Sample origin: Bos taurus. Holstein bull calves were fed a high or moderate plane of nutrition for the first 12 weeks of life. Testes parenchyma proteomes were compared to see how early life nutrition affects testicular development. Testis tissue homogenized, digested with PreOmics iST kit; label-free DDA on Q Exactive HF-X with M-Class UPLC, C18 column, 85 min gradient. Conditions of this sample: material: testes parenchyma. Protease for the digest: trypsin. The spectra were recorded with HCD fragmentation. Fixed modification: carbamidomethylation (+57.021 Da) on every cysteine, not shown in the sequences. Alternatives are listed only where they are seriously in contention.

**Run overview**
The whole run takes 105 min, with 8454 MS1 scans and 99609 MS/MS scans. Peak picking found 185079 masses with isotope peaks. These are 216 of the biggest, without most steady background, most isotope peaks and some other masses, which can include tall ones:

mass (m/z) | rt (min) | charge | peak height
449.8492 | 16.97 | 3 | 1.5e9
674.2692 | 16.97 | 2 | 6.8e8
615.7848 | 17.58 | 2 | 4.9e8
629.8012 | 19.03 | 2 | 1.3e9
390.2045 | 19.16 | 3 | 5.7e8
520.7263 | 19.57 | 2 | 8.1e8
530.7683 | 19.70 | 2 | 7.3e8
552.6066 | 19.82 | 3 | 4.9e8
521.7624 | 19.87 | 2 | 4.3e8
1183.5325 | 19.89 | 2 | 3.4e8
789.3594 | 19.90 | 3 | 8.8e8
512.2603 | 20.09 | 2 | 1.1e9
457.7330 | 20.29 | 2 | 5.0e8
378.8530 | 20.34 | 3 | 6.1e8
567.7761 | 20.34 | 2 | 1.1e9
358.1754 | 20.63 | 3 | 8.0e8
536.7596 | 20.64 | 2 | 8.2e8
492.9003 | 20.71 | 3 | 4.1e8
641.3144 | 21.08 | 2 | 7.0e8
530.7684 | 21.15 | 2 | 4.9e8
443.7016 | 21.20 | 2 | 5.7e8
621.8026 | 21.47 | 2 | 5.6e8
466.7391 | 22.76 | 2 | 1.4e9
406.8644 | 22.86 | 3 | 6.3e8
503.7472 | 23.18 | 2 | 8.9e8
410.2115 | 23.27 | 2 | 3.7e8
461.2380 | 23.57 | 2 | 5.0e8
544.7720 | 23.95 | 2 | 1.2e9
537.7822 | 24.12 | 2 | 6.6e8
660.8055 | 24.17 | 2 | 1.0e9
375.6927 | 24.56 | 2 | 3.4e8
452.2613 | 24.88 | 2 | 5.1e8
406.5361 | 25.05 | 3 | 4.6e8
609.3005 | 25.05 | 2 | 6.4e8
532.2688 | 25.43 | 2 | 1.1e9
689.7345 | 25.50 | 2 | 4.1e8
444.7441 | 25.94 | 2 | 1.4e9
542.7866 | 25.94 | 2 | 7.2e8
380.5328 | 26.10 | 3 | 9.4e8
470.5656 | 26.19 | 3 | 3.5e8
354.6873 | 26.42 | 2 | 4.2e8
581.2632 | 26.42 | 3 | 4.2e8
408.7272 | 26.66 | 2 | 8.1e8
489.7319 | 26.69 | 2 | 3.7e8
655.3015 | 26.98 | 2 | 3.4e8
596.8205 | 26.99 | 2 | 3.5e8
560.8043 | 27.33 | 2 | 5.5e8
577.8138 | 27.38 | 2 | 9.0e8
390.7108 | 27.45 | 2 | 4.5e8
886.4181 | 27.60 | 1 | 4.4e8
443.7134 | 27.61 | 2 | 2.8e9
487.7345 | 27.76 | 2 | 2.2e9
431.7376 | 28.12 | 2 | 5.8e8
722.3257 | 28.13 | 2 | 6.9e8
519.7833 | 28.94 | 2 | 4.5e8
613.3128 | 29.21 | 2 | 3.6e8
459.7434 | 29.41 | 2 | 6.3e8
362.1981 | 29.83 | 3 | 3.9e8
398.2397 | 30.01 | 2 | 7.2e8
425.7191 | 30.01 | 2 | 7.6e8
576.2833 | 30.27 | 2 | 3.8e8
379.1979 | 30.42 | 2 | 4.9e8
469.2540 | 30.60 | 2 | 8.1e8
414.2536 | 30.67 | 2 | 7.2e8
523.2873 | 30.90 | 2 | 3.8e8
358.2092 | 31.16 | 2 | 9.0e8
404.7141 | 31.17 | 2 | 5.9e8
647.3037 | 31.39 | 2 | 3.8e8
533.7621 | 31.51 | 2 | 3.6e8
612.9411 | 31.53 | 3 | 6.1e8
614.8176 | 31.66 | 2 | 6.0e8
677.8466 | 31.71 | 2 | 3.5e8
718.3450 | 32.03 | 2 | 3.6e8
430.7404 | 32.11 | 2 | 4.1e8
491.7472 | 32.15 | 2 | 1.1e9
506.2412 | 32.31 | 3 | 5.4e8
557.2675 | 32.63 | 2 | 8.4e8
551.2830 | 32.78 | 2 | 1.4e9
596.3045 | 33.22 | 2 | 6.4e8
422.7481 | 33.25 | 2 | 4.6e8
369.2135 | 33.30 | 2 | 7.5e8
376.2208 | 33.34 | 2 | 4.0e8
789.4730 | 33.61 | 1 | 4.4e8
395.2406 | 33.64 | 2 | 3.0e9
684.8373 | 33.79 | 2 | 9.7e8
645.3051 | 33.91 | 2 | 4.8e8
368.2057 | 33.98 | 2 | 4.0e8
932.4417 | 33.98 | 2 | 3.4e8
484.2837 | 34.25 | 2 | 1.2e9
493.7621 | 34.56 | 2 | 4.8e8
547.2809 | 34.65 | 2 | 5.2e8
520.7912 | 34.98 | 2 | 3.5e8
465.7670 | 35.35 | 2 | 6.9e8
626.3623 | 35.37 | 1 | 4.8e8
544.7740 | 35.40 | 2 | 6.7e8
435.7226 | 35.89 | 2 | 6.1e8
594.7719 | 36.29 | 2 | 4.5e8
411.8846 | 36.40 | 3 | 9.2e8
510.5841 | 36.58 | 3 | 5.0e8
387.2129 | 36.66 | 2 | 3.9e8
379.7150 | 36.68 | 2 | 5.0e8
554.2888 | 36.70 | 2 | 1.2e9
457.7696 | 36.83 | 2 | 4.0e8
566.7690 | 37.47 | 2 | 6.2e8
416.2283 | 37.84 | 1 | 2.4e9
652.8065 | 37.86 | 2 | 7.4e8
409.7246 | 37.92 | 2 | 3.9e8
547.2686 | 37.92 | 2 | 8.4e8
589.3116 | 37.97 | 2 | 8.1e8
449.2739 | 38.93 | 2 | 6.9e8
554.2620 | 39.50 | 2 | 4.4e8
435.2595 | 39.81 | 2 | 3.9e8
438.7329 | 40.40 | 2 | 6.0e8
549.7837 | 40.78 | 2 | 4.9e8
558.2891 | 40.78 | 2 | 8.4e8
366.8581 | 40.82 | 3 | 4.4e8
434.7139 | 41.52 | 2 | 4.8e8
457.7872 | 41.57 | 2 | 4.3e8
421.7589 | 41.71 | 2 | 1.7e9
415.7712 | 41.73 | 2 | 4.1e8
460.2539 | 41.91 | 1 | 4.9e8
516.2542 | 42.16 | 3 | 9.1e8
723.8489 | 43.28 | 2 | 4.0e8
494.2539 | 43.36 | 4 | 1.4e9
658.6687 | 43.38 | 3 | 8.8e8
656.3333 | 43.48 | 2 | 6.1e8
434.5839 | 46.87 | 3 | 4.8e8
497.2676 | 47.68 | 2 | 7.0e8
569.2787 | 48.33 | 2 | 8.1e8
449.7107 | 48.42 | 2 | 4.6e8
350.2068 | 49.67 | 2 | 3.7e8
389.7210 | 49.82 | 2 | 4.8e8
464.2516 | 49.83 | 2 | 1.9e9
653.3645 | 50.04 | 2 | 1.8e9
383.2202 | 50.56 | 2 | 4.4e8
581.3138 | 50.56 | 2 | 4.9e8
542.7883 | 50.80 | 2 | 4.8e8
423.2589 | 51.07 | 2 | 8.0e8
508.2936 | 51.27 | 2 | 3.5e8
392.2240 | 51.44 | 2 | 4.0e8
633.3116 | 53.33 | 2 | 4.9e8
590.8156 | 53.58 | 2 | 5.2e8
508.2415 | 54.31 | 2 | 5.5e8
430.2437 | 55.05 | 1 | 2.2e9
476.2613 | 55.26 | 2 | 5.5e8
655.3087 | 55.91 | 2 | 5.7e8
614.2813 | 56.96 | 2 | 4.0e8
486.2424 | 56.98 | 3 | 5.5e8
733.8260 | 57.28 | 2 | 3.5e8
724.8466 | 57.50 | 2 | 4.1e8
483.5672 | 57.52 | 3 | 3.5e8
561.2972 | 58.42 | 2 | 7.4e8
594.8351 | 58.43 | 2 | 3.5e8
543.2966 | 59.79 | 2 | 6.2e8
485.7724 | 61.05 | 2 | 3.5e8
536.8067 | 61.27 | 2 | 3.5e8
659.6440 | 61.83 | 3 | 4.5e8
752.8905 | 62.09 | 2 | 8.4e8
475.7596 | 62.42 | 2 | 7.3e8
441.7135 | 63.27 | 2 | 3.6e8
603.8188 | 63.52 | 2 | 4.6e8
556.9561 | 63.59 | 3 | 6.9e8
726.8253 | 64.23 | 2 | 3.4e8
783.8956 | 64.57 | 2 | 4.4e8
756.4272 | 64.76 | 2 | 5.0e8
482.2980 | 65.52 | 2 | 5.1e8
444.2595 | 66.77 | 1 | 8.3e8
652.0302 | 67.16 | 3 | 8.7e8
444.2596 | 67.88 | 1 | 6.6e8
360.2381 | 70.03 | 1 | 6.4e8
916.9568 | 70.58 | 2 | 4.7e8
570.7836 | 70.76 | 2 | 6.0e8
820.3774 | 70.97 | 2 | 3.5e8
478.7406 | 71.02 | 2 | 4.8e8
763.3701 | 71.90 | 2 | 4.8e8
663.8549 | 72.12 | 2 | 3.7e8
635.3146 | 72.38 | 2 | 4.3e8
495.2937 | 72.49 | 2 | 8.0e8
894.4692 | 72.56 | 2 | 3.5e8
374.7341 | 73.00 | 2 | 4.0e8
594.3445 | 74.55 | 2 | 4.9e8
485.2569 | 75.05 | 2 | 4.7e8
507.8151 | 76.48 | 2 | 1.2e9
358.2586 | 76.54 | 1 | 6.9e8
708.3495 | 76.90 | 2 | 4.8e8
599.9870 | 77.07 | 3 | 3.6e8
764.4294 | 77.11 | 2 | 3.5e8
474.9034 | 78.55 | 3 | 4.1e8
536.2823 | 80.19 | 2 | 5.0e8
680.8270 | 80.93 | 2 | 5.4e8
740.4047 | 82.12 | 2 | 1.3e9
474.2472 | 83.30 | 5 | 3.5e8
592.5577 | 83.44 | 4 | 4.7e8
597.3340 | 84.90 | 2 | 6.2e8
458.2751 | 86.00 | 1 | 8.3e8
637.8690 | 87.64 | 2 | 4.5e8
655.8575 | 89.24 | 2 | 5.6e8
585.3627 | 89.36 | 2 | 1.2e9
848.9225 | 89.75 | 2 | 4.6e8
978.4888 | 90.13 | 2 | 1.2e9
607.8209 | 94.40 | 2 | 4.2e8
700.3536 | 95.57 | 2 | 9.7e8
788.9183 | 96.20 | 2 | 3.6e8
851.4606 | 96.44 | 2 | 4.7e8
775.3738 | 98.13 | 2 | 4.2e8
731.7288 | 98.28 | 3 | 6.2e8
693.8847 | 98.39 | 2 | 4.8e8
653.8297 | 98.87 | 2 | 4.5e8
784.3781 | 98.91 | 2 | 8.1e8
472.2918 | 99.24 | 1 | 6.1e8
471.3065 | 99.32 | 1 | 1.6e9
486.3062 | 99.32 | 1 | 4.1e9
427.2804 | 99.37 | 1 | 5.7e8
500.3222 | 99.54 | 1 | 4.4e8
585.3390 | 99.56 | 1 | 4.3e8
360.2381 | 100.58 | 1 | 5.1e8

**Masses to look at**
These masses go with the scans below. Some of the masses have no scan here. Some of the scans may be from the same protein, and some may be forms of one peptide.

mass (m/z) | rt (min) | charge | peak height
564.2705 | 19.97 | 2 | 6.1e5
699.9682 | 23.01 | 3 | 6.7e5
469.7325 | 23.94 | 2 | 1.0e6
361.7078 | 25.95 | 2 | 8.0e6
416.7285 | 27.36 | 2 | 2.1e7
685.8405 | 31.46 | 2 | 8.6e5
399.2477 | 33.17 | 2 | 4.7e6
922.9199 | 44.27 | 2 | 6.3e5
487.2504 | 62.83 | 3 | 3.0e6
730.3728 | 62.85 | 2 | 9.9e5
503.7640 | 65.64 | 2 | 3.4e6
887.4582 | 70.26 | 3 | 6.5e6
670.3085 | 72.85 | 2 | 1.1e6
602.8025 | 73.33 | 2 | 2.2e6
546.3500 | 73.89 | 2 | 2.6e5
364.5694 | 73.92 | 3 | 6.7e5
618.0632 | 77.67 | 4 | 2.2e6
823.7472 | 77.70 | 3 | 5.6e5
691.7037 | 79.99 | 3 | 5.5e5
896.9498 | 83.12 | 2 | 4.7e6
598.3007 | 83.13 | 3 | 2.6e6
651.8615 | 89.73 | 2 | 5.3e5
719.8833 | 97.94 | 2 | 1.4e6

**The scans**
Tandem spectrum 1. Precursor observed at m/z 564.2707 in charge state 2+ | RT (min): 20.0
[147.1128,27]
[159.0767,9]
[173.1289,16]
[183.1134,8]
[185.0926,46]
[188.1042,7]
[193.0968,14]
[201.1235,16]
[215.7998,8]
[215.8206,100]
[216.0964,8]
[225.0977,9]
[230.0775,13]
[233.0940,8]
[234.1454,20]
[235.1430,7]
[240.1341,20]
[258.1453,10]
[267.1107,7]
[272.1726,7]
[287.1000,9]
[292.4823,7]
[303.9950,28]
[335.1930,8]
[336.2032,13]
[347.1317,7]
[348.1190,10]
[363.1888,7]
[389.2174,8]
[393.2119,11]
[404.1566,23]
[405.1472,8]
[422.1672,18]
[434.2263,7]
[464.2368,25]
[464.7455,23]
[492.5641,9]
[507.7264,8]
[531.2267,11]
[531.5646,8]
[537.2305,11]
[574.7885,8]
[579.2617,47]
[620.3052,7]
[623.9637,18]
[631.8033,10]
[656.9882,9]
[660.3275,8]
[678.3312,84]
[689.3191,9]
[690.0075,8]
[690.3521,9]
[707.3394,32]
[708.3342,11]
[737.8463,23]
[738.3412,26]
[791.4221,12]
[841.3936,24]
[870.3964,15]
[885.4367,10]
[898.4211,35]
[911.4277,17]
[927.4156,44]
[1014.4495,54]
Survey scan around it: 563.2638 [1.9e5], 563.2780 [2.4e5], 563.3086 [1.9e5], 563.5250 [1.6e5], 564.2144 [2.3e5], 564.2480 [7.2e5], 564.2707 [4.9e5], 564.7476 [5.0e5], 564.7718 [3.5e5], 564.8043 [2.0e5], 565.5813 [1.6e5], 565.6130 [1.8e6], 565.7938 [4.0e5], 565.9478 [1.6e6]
Match: ISGYSTEQSR (confidence 0.99)
Source protein: Early estrogen-induced gene 1 protein (FAM102A, Q1JP87)
Fragment matches: {"a(2)": 173.1289, "b(2)-H2O": 183.1134, "b(2)": 201.1235, "b(3)-H2O": 240.1341, "b(3)": 258.1453, "y(9)^2": 507.7264, "y(5)": 620.3052, "y(6)-H2O": 689.3191, "y(6)": 707.3394, "b(7)": 738.3412, "y(7)": 870.3964, "y(8)": 927.4156, "y(9)": 1014.4495}
Probable second peptide in the scan: GGDGYVDTESK [z=2] - y(1) 147.1128, b(3) 230.0775, y(2) 234.1454, b(4) 287.1000, y(3) 363.1888, y(4) 464.2368, y(5) 579.2617, y(6) 678.3312, y(7) 841.3936, y(8) 898.4211

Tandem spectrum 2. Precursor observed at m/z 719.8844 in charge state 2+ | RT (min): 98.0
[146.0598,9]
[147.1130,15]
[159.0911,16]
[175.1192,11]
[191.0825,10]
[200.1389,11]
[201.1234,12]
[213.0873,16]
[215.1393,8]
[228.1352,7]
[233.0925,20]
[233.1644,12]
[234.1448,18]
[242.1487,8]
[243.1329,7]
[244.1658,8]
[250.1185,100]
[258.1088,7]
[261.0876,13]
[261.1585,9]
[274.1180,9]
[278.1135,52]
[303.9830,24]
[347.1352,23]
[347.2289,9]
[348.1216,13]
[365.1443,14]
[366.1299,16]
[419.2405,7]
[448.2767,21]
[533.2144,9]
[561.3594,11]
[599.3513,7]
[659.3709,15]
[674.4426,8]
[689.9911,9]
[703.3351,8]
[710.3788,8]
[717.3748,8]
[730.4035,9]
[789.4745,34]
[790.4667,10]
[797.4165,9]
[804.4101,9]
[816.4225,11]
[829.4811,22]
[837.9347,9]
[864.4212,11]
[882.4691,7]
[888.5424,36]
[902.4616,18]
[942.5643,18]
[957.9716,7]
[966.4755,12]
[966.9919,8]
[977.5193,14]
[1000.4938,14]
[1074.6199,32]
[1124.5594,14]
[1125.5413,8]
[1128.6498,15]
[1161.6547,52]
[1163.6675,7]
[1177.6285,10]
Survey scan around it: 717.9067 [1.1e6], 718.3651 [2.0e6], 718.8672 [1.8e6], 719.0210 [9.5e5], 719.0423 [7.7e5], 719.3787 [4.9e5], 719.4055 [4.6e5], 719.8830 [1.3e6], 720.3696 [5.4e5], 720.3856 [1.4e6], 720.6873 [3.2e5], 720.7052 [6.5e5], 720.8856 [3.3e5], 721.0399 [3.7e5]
Match: NYSWVDIITISK (confidence 0.99)
Source protein: Acireductone dioxygenase (ADI1, Q3ZBL1)
Fragment matches: {"y(1)": 147.1130, "Imm-W": 159.0911, "internal IS": 201.1234, "internal IT": 215.1393, "y(2)": 234.1448, "a(2)": 250.1185, "b(2)-NH3": 261.0876, "internal SW": 274.1180, "b(2)": 278.1135, "b(3)-H2O": 347.1352, "y(3)": 347.2289, "b(3)-NH3": 348.1216, "b(3)": 365.1443, "y(4)": 448.2767, "b(4)-H2O": 533.2144, "y(5)": 561.3594, "y(6)": 674.4426, "y(7)": 789.4745, "y(8)": 888.5424, "y(9)": 1074.6199, "y(10)": 1161.6547}

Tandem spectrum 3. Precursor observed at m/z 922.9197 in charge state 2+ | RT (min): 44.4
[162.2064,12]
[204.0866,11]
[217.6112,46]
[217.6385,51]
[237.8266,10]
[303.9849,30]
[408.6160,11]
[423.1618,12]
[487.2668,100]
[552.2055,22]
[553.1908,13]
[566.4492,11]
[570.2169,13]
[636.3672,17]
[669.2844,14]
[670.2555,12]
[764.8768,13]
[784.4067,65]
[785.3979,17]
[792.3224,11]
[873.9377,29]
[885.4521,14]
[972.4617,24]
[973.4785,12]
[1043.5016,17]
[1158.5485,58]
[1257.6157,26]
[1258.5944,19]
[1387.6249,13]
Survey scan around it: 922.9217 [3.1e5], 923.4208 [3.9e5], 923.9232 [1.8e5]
Match: ENGGTEVDASTPAEPGWK (confidence 0.90)
Source protein: Zinc finger C3HC-type containing 1 (ZC3HC1, Q3SZH2)
Fragment matches: {"y(4)": 487.2668, "b(6)-H2O": 570.2169, "b(7)-H2O": 669.2844, "y(7)": 784.4067, "y(8)": 885.4521, "y(10)": 1043.5016, "y(11)": 1158.5485, "y(12)": 1257.6157}

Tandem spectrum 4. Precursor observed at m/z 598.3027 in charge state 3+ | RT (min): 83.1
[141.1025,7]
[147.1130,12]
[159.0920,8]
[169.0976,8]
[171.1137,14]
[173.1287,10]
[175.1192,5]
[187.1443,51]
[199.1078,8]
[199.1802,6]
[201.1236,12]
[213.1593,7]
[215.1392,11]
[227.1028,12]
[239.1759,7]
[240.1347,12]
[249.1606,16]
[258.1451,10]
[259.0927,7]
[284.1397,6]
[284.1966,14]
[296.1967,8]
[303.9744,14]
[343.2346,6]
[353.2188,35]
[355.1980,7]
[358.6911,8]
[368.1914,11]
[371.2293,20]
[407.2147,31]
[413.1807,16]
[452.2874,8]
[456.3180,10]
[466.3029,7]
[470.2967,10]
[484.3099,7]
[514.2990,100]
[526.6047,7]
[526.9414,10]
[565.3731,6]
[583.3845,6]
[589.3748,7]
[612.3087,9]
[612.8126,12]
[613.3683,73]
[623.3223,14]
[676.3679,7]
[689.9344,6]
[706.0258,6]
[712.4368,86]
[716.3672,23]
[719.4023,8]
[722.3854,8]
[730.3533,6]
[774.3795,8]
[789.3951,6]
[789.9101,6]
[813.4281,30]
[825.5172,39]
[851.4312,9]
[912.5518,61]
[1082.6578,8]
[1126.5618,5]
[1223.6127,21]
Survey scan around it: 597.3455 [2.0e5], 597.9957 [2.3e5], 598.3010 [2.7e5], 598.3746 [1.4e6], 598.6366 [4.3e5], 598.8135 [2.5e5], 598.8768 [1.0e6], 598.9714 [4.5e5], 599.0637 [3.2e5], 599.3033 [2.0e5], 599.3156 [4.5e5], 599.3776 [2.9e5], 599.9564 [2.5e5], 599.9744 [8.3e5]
Match: PWEPLVEEPPASQWK (confidence 0.99)
Source protein: NADH dehydrogenase [ubiquinone] 1 alpha subcomplex subunit 5 (NDUFA5, P23935)
Fragment matches: {"y(1)": 147.1130, "Imm-W": 159.0920, "b(2)": 284.1397, "y(6)^2": 358.6911, "y(7)^2": 407.2147, "b(3)": 413.1807, "b(5)": 623.3223, "y(6)": 716.3672, "b(6)": 722.3854, "y(7)": 813.4281, "b(7)": 851.4312}

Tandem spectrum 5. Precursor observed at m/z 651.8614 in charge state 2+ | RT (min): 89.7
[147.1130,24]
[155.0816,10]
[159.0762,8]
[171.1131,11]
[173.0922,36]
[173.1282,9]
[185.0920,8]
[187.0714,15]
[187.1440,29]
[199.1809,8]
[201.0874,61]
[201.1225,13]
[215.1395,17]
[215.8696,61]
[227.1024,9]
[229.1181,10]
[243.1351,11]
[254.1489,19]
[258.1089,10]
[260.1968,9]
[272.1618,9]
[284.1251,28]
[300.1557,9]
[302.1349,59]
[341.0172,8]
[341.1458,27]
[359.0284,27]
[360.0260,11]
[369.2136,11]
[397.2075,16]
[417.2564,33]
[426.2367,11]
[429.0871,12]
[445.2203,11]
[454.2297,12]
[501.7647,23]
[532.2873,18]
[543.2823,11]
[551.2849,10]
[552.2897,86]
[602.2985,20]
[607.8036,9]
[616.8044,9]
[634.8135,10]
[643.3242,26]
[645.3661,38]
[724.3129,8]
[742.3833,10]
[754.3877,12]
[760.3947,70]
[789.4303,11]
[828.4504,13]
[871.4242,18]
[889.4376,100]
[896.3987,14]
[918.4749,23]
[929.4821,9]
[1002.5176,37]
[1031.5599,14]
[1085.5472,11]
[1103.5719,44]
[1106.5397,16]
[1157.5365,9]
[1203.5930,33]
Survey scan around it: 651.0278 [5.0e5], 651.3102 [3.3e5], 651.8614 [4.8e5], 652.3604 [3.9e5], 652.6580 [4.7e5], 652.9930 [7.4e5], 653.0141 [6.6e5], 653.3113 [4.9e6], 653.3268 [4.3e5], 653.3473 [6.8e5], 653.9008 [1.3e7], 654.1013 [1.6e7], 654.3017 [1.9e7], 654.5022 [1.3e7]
Match: ASLIEVDLSDLK (confidence 0.90)
Source protein: Calmodulin regulated spectrin associated protein 1 (CAMSAP1, F1MYW2)
Fragment matches: {"y(1)": 147.1130, "b(2)": 159.0762, "b(3)-H2O": 254.1489, "y(2)": 260.1968, "b(3)": 272.1618, "y(7)": 789.4303, "y(8)": 918.4749, "y(9)": 1031.5599}

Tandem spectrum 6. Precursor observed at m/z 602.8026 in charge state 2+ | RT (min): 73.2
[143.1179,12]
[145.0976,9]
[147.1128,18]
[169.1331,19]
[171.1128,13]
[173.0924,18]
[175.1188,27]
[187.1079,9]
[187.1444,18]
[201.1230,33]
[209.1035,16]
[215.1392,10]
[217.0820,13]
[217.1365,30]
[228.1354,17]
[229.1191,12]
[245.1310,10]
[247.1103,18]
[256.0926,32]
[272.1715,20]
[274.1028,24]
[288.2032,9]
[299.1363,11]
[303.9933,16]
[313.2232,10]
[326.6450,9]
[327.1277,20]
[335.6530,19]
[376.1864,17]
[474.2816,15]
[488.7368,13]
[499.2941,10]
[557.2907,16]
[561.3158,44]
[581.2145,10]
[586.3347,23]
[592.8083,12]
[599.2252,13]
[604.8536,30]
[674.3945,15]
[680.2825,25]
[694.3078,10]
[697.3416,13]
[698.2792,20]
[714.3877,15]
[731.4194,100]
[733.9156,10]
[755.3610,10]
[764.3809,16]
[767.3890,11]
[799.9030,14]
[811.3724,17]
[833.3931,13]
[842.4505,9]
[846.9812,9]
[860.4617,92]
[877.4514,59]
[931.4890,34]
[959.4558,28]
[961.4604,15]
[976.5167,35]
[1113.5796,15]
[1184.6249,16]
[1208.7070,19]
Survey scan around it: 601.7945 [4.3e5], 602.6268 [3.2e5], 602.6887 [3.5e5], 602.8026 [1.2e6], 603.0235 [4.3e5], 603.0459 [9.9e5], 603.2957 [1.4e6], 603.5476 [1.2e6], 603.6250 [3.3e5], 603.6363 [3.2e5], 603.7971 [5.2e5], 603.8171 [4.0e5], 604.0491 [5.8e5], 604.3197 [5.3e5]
Match: GDTAEGLSWLR (confidence 0.99)
Source protein: Putative hydroxypyruvate isomerase (HYI, E1BAZ4)
Fragment matches: {"y(1)": 175.1188, "b(3)-H2O": 256.0926, "b(3)": 274.1028, "y(2)": 288.2032, "b(4)-H2O": 327.1277, "y(3)": 474.2816, "y(4)": 561.3158, "y(5)": 674.3945, "y(6)-NH3": 714.3877, "y(6)": 731.4194, "y(7)-H2O": 842.4505, "y(7)": 860.4617}
Probable second peptide in the scan: ACEHTVLADEVAHVYQSNLPR [z=4] - y(2) 272.1715, b(5) 599.2252, b(7) 811.3724, y(7) 877.4514, y(8) 976.5167, y(9) 1113.5796

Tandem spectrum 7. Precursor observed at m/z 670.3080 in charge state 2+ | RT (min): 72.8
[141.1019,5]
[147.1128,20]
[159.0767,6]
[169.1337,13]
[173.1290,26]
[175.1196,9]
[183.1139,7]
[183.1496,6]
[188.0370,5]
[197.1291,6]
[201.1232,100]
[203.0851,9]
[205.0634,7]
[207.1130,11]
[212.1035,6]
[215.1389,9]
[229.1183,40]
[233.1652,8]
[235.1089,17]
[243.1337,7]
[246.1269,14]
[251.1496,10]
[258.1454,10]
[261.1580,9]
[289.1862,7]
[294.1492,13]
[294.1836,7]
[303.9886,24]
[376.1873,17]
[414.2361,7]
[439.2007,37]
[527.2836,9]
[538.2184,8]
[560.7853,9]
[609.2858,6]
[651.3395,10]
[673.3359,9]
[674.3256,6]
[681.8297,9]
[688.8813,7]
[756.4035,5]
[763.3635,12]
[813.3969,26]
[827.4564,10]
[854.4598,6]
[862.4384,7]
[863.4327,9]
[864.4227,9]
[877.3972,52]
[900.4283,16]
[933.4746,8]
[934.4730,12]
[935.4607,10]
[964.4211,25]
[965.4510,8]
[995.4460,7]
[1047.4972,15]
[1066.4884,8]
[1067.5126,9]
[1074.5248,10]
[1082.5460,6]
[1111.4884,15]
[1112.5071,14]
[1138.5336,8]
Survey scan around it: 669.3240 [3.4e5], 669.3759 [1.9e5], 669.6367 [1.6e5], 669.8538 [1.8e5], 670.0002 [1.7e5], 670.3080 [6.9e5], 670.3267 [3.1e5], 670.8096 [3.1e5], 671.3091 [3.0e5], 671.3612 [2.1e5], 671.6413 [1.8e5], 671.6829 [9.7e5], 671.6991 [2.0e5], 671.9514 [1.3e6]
Match: DIFSPLEEDM[Oxidation]K (confidence 0.99)
Source protein: a variant or close relative of Kynurenine aminotransferase 3 (A0AAF6YGX9)
Fragment matches: {"y(1)": 147.1128, "a(2)": 201.1232, "b(2)": 229.1183, "y(2)": 294.1492, "b(3)": 376.1873, "y(7)^2": 439.2007, "y(4)": 538.2184, "y(7)-CH4SO": 813.3969, "y(7)": 877.3972, "y(8)-CH4SO": 900.4283, "y(8)": 964.4211, "y(9)-CH4SO": 1047.4972, "y(9)": 1111.4884}

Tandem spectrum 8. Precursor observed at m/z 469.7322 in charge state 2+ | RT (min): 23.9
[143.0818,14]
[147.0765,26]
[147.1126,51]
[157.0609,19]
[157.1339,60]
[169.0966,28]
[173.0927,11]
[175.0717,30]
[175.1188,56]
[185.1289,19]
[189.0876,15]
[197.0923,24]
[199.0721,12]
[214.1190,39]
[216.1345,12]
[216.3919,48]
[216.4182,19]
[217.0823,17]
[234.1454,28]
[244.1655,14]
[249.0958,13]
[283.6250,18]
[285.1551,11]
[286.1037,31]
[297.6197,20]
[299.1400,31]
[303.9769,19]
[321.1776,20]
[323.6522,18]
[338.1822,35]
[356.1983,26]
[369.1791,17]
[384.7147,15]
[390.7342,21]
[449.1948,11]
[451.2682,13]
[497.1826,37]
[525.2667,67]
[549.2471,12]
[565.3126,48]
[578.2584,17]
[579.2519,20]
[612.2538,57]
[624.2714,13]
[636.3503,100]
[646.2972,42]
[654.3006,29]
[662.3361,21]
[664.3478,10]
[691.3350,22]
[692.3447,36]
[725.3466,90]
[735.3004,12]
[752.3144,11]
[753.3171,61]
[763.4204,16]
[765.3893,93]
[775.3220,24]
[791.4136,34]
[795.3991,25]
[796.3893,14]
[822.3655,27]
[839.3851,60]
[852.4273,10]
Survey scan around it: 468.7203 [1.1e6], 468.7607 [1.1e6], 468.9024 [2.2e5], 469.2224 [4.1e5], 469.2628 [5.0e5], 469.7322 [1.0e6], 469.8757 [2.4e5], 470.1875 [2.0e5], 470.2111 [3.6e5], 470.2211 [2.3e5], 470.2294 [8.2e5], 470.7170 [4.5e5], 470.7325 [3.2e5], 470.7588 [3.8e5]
Match: VNAEGFSSK (confidence 0.99)
Source protein: NHS actin remodeling regulator (NHS, A0ABI0NLQ9)
Fragment matches: {"y(1)": 147.1126, "b(2)-NH3": 197.0923, "b(2)": 214.1190, "y(2)-H2O": 216.1345, "y(2)": 234.1454, "b(3)": 285.1551, "y(3)": 321.1776, "y(5)": 525.2667, "y(6)": 654.3006, "y(7)": 725.3466, "b(8)-NH3": 775.3220, "y(8)-NH3": 822.3655, "y(8)": 839.3851}

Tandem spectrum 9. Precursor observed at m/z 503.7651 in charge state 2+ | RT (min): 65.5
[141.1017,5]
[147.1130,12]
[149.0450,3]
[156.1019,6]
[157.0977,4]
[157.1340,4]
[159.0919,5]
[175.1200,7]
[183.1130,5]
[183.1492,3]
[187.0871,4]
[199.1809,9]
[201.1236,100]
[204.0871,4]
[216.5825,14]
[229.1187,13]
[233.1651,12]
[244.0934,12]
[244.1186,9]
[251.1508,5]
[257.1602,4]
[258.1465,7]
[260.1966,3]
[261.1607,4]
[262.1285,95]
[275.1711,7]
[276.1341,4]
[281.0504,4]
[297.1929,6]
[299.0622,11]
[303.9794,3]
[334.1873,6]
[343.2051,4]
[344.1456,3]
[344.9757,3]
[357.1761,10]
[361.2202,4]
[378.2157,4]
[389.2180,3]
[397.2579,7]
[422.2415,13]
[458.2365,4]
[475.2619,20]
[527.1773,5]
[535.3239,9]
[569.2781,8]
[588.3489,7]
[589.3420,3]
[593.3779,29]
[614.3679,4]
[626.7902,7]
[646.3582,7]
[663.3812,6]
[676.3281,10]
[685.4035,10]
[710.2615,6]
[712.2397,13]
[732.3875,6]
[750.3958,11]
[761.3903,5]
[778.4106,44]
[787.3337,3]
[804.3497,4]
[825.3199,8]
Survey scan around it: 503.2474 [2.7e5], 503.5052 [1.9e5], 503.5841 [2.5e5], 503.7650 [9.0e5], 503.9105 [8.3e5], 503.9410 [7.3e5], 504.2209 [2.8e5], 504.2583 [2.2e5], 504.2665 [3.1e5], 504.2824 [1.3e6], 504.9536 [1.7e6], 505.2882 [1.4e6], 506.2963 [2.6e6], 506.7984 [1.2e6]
Match: DIDQLFQK (confidence 0.99)
Source protein: Kynurenine aminotransferase 3 (A0AAF6YGX9)
Fragment matches: {"y(1)": 147.1130, "a(2)": 201.1236, "b(2)": 229.1187, "y(2)-H2O": 257.1602, "y(2)-NH3": 258.1465, "y(2)": 275.1711, "b(3)": 344.1456, "internal IDQ": 357.1761, "y(3)": 422.2415, "y(4)": 535.3239, "y(5)-NH3": 646.3582, "y(5)": 663.3812, "y(6)-NH3": 761.3903, "y(6)": 778.4106}
Probable second peptide in the scan: LFQEDNGLPVHLK [z=3] - y(2) 260.1966, b(2) 261.1607, b(3) 389.2180, y(3) 397.2579, y(5) 593.3779, b(7) 804.3497

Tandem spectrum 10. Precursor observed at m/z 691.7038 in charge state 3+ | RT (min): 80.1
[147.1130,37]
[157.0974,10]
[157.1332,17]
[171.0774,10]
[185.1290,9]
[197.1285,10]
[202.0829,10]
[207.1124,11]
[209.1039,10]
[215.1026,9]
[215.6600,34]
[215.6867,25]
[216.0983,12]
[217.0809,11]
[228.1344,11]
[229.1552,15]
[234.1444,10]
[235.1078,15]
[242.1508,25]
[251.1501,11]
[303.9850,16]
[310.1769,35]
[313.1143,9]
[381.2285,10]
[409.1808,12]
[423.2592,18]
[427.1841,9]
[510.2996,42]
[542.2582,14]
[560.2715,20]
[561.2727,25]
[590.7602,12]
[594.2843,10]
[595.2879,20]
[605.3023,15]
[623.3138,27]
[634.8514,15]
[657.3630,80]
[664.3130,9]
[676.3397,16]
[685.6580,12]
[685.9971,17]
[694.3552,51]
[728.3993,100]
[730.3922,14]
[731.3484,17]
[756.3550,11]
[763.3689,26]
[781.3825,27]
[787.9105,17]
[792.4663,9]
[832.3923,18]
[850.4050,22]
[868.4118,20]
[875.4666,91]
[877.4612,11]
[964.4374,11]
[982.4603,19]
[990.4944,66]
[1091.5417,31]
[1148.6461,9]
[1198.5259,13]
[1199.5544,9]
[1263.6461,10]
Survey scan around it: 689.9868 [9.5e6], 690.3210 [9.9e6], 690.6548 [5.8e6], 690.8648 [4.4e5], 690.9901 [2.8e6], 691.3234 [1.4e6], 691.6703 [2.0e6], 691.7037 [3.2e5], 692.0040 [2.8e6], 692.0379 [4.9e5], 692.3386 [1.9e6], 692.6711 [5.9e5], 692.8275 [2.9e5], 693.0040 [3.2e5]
Match: GALLGSPDVDGEGLALVQPHK (confidence 0.90)
Source protein: Calmodulin regulated spectrin associated protein 1 (CAMSAP1, F1MYW2)
Fragment matches: {"y(1)": 147.1130, "b(3)": 242.1508, "y(3)": 381.2285, "y(14)-H2O^2": 730.3922, "y(15)^2": 787.9105, "y(7)": 792.4663, "y(11)": 1148.6461, "y(12)": 1263.6461}
Probable second peptide in the scan: VDGHTLASSNTDFAFSLYK [z=3] - b(2) 215.1026, y(2) 310.1769, b(4) 409.1808, y(3) 423.2592, b(6) 623.3138, y(5) 657.3630, b(7) 694.3552, y(6) 728.3993, b(8) 781.3825, b(9) 868.4118, y(7) 875.4666, b(10) 982.4603, y(8) 990.4944, y(9) 1091.5417

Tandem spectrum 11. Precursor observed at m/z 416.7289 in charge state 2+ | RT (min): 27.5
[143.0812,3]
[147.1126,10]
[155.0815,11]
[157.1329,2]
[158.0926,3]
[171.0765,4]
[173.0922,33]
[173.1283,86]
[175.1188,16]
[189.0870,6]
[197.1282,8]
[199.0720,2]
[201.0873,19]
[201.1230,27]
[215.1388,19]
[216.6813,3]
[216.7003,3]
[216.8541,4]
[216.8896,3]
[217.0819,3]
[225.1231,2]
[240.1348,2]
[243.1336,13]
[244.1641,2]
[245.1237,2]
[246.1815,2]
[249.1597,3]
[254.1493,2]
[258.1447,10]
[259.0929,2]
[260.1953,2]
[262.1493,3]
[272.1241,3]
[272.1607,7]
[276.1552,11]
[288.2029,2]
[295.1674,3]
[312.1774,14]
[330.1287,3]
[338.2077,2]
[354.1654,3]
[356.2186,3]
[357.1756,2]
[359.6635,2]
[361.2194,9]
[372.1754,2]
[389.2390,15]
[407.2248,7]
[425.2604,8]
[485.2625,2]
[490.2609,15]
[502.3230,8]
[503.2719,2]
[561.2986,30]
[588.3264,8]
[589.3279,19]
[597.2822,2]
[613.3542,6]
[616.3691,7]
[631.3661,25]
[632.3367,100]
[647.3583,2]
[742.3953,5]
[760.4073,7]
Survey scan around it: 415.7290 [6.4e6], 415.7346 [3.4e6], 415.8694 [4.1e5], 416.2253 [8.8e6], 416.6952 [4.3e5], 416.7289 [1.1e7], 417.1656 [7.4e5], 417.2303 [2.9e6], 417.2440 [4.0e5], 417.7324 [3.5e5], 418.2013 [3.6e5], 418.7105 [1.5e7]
Match: SLAAEVSR (confidence 0.95)
Source protein: Citramalyl-CoA lyase, mitochondrial (CLYBL, A6QL68)
Fragment matches: {"internal AA": 143.0812, "y(1)-NH3": 158.0926, "a(2)": 173.1283, "y(1)": 175.1188, "b(2)": 201.1230, "a(3)": 244.1641, "y(2)-NH3": 245.1237, "b(3)-H2O": 254.1493, "y(2)": 262.1493, "internal AAE": 272.1241, "b(3)": 272.1607, "y(3)": 361.2194, "y(4)": 490.2609, "y(5)": 561.2986, "y(6)": 632.3367}
Probable second peptide in the scan: AEEILEK [z=2] - y(1) 147.1126, b(2) 201.0873, y(2) 276.1552, b(3) 330.1287, y(3) 389.2390, y(4) 502.3230, y(5) 631.3661, y(6) 760.4073

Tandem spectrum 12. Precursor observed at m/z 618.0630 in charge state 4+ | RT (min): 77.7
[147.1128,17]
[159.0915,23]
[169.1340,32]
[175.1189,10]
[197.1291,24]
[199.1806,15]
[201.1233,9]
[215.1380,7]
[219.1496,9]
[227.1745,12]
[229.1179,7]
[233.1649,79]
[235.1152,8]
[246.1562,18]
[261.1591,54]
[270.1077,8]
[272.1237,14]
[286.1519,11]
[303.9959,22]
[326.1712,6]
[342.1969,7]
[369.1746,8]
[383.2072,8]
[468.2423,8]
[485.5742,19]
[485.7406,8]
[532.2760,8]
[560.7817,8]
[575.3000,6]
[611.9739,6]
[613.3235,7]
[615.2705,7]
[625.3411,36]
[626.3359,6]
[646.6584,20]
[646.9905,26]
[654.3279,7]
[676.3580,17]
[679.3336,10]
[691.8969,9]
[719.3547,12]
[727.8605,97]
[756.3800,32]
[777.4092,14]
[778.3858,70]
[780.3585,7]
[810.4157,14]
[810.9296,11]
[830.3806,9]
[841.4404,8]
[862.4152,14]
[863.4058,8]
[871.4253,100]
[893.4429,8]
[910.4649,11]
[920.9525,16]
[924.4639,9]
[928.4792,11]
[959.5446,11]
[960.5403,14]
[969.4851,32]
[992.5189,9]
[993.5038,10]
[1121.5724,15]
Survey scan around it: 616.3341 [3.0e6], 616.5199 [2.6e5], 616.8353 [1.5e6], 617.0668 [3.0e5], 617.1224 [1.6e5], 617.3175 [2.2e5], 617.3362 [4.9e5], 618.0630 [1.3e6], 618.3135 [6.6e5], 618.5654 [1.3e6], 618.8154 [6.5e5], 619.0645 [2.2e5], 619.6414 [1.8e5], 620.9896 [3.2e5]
Match: LFVGDPVWTPYNRPSDHLEAR (confidence 0.99)
Source protein: Acireductone dioxygenase (ADI1, Q3ZBL1)
Fragment matches: {"Imm-W": 159.0915, "internal PV-CO": 169.1340, "y(1)": 175.1189, "internal PV": 197.1291, "a(2)": 233.1649, "y(2)": 246.1562, "b(2)": 261.1591, "internal GDP": 270.1077, "internal VGD": 272.1237, "internal VGDP": 369.1746, "internal PVW": 383.2072, "y(12)^3": 485.5742, "b(5)": 532.2760, "y(5)": 625.3411, "y(16)^3": 646.6584, "y(16)^3 M+1": 646.9905, "y(11)^2": 679.3336, "y(12)^2": 727.8605, "y(13)^2": 778.3858, "y(14)-H2O^2": 862.4152, "y(14)^2": 871.4253, "y(15)^2": 920.9525, "y(16)^2": 969.4851}

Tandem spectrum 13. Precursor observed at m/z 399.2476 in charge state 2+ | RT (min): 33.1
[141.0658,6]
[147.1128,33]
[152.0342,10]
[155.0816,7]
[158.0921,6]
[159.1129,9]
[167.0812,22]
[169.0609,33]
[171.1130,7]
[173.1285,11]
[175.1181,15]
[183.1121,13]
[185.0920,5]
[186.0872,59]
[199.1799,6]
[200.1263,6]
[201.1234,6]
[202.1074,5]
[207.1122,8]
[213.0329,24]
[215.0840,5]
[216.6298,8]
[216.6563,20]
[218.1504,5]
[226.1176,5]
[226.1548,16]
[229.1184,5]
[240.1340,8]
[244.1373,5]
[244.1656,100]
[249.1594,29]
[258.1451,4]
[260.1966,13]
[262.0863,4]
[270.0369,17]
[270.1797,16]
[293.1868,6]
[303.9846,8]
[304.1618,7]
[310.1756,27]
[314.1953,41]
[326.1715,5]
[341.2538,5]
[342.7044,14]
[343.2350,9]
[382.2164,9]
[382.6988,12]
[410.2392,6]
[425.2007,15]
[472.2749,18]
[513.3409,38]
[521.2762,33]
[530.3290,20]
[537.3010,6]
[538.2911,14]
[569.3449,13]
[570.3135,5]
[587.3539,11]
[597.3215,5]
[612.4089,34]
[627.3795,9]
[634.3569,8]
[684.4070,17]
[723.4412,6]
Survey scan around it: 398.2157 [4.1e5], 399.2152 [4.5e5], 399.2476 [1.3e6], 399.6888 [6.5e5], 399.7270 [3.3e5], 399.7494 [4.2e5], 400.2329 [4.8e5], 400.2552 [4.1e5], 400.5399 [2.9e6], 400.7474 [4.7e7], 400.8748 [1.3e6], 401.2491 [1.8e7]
Match: GQVGLVPK (confidence 0.99)
Source protein: Cytoplasmic protein (NCK2, A6H720)
Fragment matches: {"y(1)": 147.1128, "a(2)": 158.0921, "b(2)-NH3": 169.0609, "b(2)": 186.0872, "y(2)-H2O": 226.1548, "y(2)": 244.1656, "internal VGL": 270.1797, "y(3)": 343.2350, "y(5)": 513.3409, "b(6)-NH3": 537.3010, "y(6)": 612.4089, "b(7)-NH3": 634.3569, "y(7)-NH3": 723.4412}

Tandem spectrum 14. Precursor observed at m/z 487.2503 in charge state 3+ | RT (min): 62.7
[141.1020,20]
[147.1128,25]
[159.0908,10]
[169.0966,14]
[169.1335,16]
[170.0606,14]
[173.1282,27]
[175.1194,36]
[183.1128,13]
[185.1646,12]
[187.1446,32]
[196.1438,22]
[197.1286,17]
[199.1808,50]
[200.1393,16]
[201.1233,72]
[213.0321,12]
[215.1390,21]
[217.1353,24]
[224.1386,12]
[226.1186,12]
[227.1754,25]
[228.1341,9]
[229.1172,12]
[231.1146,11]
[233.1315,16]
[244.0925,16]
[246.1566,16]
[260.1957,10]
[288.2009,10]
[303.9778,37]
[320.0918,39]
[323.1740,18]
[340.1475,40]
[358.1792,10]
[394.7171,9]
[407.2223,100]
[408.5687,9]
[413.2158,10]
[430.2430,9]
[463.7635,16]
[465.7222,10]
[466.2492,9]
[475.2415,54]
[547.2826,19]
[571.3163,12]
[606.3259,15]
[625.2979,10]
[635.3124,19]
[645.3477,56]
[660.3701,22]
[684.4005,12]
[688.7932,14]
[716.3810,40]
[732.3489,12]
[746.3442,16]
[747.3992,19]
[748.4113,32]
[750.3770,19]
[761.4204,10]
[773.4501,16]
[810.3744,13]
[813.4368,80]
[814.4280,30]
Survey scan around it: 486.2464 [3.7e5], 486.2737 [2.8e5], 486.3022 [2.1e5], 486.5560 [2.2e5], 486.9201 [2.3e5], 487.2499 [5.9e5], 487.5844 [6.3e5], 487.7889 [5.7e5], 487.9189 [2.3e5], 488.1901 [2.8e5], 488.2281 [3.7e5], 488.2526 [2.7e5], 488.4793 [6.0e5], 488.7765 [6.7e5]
Match: GDM[Oxidation]ITLPAGIYHR (confidence 0.99)
Source protein: Acireductone dioxygenase (ADI1, Q3ZBL1)
Fragment matches: {"y(1)": 175.1194, "internal PAG": 226.1186, "b(3)": 320.0918, "y(5)^2": 323.1740, "y(7)^2": 407.2223, "y(8)^2": 463.7635, "y(3)": 475.2415, "y(5)": 645.3477, "y(6)": 716.3810, "y(7)": 813.4368}

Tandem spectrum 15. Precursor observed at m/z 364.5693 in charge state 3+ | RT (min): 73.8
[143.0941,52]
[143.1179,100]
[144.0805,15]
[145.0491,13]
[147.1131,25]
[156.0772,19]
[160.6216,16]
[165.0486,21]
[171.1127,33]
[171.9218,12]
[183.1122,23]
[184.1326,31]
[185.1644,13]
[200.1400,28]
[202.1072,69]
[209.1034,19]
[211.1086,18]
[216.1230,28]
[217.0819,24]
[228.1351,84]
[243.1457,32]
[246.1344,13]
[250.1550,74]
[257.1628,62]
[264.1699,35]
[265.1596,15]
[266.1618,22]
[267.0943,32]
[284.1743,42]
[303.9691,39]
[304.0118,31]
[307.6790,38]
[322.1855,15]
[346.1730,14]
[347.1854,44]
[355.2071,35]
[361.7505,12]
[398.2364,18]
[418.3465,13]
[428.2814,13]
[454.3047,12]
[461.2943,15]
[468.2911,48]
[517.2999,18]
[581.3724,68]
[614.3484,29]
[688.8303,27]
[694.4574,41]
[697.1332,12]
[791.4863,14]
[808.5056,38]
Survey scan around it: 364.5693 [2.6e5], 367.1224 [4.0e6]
Match: AVLNILLAHK (confidence 0.99)
Source protein: Zinc finger C3HC-type containing 1 (ZC3HC1, Q3SZH2)
Fragment matches: {"a(2)": 143.1179, "y(1)": 147.1131, "b(2)": 171.1127, "y(2)-H2O": 266.1618, "y(2)": 284.1743, "internal LAH": 322.1855, "y(3)": 355.2071, "b(4)": 398.2364, "y(8)^2": 461.2943, "y(4)": 468.2911, "y(5)": 581.3724, "y(6)": 694.4574, "y(7)-NH3": 791.4863, "y(7)": 808.5056}

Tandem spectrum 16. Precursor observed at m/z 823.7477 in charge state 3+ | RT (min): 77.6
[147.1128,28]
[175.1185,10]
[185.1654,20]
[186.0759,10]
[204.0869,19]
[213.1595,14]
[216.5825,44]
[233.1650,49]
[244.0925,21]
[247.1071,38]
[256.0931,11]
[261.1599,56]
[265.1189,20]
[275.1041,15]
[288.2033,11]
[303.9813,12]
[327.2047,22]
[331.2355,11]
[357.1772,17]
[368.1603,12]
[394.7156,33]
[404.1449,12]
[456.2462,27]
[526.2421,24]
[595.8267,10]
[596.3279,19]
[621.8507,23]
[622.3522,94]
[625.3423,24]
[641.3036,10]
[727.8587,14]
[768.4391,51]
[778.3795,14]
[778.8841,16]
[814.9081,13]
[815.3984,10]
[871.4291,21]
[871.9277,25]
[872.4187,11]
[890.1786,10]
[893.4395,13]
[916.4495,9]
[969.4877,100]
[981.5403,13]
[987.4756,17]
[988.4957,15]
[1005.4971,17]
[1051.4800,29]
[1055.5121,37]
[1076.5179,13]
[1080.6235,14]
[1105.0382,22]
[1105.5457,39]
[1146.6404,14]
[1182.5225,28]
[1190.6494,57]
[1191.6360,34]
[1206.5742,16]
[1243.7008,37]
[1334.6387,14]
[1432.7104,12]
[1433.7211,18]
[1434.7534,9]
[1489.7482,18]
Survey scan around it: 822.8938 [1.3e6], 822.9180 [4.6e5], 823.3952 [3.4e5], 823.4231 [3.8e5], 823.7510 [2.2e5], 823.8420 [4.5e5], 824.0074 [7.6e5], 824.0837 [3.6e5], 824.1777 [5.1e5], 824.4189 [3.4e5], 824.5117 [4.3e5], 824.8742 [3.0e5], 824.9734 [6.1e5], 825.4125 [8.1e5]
The same neutral mass as scan 12, in a different charge state and at about the same time. The peaks in common include scan 12's b(2), y(1), y(5), y(12)^2, y(13)^2, y(14)^2 and y(16)^2.
Match: LFVGDPVWTPYNRPSDHLEAR (confidence 0.90)
Source protein: Acireductone dioxygenase (ADI1, Q3ZBL1)
Fragment matches: {"y(1)": 175.1185, "a(2)": 233.1650, "b(2)": 261.1599, "y(5)": 625.3423, "y(12)^2": 727.8587, "y(13)^2": 778.3795, "y(13)^2 M+1": 778.8841, "y(14)^2": 871.4291, "y(14)^2 M+1": 871.9277, "y(16)^2": 969.4877, "y(18)^2": 1055.5121, "y(19)^2": 1105.0382, "y(19)^2 M+1": 1105.5457}

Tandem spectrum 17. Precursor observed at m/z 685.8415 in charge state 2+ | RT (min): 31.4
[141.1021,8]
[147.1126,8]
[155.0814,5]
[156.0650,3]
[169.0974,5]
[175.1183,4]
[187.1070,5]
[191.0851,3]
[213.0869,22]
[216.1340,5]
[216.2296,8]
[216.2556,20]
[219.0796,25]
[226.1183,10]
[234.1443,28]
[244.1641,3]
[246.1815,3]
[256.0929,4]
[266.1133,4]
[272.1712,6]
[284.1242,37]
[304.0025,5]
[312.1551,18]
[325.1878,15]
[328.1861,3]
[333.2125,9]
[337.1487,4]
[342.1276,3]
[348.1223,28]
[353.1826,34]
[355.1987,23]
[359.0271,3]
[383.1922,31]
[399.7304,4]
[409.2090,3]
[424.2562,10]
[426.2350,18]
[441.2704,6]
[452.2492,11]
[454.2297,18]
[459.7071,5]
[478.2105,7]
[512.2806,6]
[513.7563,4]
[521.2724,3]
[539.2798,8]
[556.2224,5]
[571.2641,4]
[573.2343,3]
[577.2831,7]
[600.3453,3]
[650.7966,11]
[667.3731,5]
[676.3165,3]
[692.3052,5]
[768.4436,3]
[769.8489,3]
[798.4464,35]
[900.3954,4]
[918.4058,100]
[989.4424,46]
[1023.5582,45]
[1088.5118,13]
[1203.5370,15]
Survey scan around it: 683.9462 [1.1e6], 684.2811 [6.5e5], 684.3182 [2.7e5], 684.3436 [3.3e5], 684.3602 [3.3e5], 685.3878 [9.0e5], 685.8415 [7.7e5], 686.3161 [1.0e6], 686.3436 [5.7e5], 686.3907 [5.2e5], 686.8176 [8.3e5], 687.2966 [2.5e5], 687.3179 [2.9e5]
Match: M[Oxidation]AEPQPTGGTIPR (confidence 0.99)
Source protein: Receptor (Chemosensory) transporter protein 4 (RTP4, Q2HJD9)
Fragment matches: {"b(2)-CH4SO": 155.0814, "y(1)": 175.1183, "a(2)": 191.0851, "b(2)": 219.0796, "y(2)": 272.1712, "b(3)": 348.1223, "y(8)^2": 399.7304, "y(10)^2": 512.2806, "b(5)": 573.2343, "y(6)": 600.3453, "y(8)": 798.4464, "y(10)": 1023.5582}
Probable second peptide in the scan: APDVAPEDVDESK [z=2] - y(1) 147.1126, b(2) 169.0974, y(2) 234.1443, b(3) 284.1242, b(4) 383.1922, b(5) 454.2297, y(4) 478.2105, y(5) 577.2831, y(6) 692.3052, y(8) 918.4058, y(9) 989.4424, y(10) 1088.5118, y(11) 1203.5370

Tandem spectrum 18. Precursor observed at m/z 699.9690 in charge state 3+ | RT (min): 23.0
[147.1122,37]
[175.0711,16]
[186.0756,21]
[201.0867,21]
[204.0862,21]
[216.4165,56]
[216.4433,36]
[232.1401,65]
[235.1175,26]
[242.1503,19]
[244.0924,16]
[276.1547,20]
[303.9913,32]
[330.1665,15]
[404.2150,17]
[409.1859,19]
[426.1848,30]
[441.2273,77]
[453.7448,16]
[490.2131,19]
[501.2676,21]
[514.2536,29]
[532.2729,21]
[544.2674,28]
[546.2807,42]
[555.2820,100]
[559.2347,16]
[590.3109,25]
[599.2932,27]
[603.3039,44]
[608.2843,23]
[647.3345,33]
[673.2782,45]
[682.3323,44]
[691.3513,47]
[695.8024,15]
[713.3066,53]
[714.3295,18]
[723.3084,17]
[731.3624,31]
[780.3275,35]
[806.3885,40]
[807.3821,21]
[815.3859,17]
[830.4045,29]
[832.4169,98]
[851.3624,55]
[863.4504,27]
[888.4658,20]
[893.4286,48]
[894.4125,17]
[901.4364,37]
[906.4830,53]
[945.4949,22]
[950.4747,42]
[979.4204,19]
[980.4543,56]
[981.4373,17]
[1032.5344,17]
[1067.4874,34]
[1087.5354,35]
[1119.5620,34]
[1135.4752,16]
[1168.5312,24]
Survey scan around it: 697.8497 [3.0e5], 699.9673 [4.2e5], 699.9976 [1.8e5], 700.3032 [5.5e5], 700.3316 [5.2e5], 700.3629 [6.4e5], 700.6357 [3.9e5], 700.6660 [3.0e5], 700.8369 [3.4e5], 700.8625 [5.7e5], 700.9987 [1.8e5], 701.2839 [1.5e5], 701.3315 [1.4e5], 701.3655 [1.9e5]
Match: AEQTNEPCTSSSSESDLQK (confidence 0.99)
Source protein: Putative E3 ubiquitin-protein ligase UBR7 (UBR7, A3KMX6)
Fragment matches: {"y(1)": 147.1122, "b(2)": 201.0867, "y(5)": 590.3109, "b(6)": 673.2782, "y(13)^2": 713.3066, "y(7)": 806.3885, "y(8)": 893.4286, "y(9)": 980.4543, "y(10)": 1067.4874, "y(11)": 1168.5312}
Probable second peptide in the scan: EELQANGSAPAADK [z=2] - y(4) 404.2150, y(5) 501.2676, y(9) 830.4045, y(10) 901.4364

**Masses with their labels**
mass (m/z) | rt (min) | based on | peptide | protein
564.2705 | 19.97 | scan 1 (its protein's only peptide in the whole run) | ISGYSTEQSR | FAM102A (rests on one peptide)
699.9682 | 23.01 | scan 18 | AEQTNEPCTSSSSESDLQK | UBR7
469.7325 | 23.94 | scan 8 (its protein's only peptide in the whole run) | VNAEGFSSK | NHS (rests on one peptide)
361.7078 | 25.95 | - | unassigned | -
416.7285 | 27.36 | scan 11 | SLAAEVSR | CLYBL
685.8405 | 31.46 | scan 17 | M[Oxidation]AEPQPTGGTIPR | RTP4
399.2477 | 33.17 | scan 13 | GQVGLVPK | NCK2
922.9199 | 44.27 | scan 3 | ENGGTEVDASTPAEPGWK | ZC3HC1
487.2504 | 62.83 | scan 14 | GDM[Oxidation]ITLPAGIYHR | ADI1
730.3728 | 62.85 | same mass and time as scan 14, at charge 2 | GDM[Oxidation]ITLPAGIYHR | ADI1
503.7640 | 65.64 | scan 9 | DIDQLFQK | Kynurenine aminotransferase 3 (A0AAF6YGX9)
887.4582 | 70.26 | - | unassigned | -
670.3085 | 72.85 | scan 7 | DIFSPLEEDM[Oxidation]K | a variant or close relative of Kynurenine aminotransferase 3 (A0AAF6YGX9)
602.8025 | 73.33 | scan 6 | GDTAEGLSWLR | HYI
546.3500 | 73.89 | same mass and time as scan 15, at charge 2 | AVLNILLAHK | ZC3HC1
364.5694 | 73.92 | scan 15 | AVLNILLAHK | ZC3HC1
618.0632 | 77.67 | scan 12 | LFVGDPVWTPYNRPSDHLEAR | ADI1
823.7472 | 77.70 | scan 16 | LFVGDPVWTPYNRPSDHLEAR | ADI1
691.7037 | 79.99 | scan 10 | GALLGSPDVDGEGLALVQPHK | CAMSAP1
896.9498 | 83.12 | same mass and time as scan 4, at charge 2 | PWEPLVEEPPASQWK | NDUFA5
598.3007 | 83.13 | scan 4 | PWEPLVEEPPASQWK | NDUFA5
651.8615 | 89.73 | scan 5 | ASLIEVDLSDLK | CAMSAP1
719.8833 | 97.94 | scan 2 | NYSWVDIITISK | ADI1

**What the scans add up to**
- Scans 2, 12, 14 and 16: 3 peptides of Acireductone dioxygenase (ADI1, Q3ZBL1). These scans cover residues 60-71, 122-134 and 148-168 of its 179 residues.
- Scans 3 and 15: 2 peptides of Zinc finger C3HC-type containing 1 (ZC3HC1, Q3SZH2). These scans cover residues 442-469 of its 502 residues.
- Scans 5 and 10: 2 peptides of Calmodulin regulated spectrin associated protein 1 (CAMSAP1, F1MYW2). These scans cover residues 1073-1093 and 1332-1343 of its 1704 residues.
- Scans 7 and 9: 2 peptides of Kynurenine aminotransferase 3 (A0AAF6YGX9) or of its close relatives.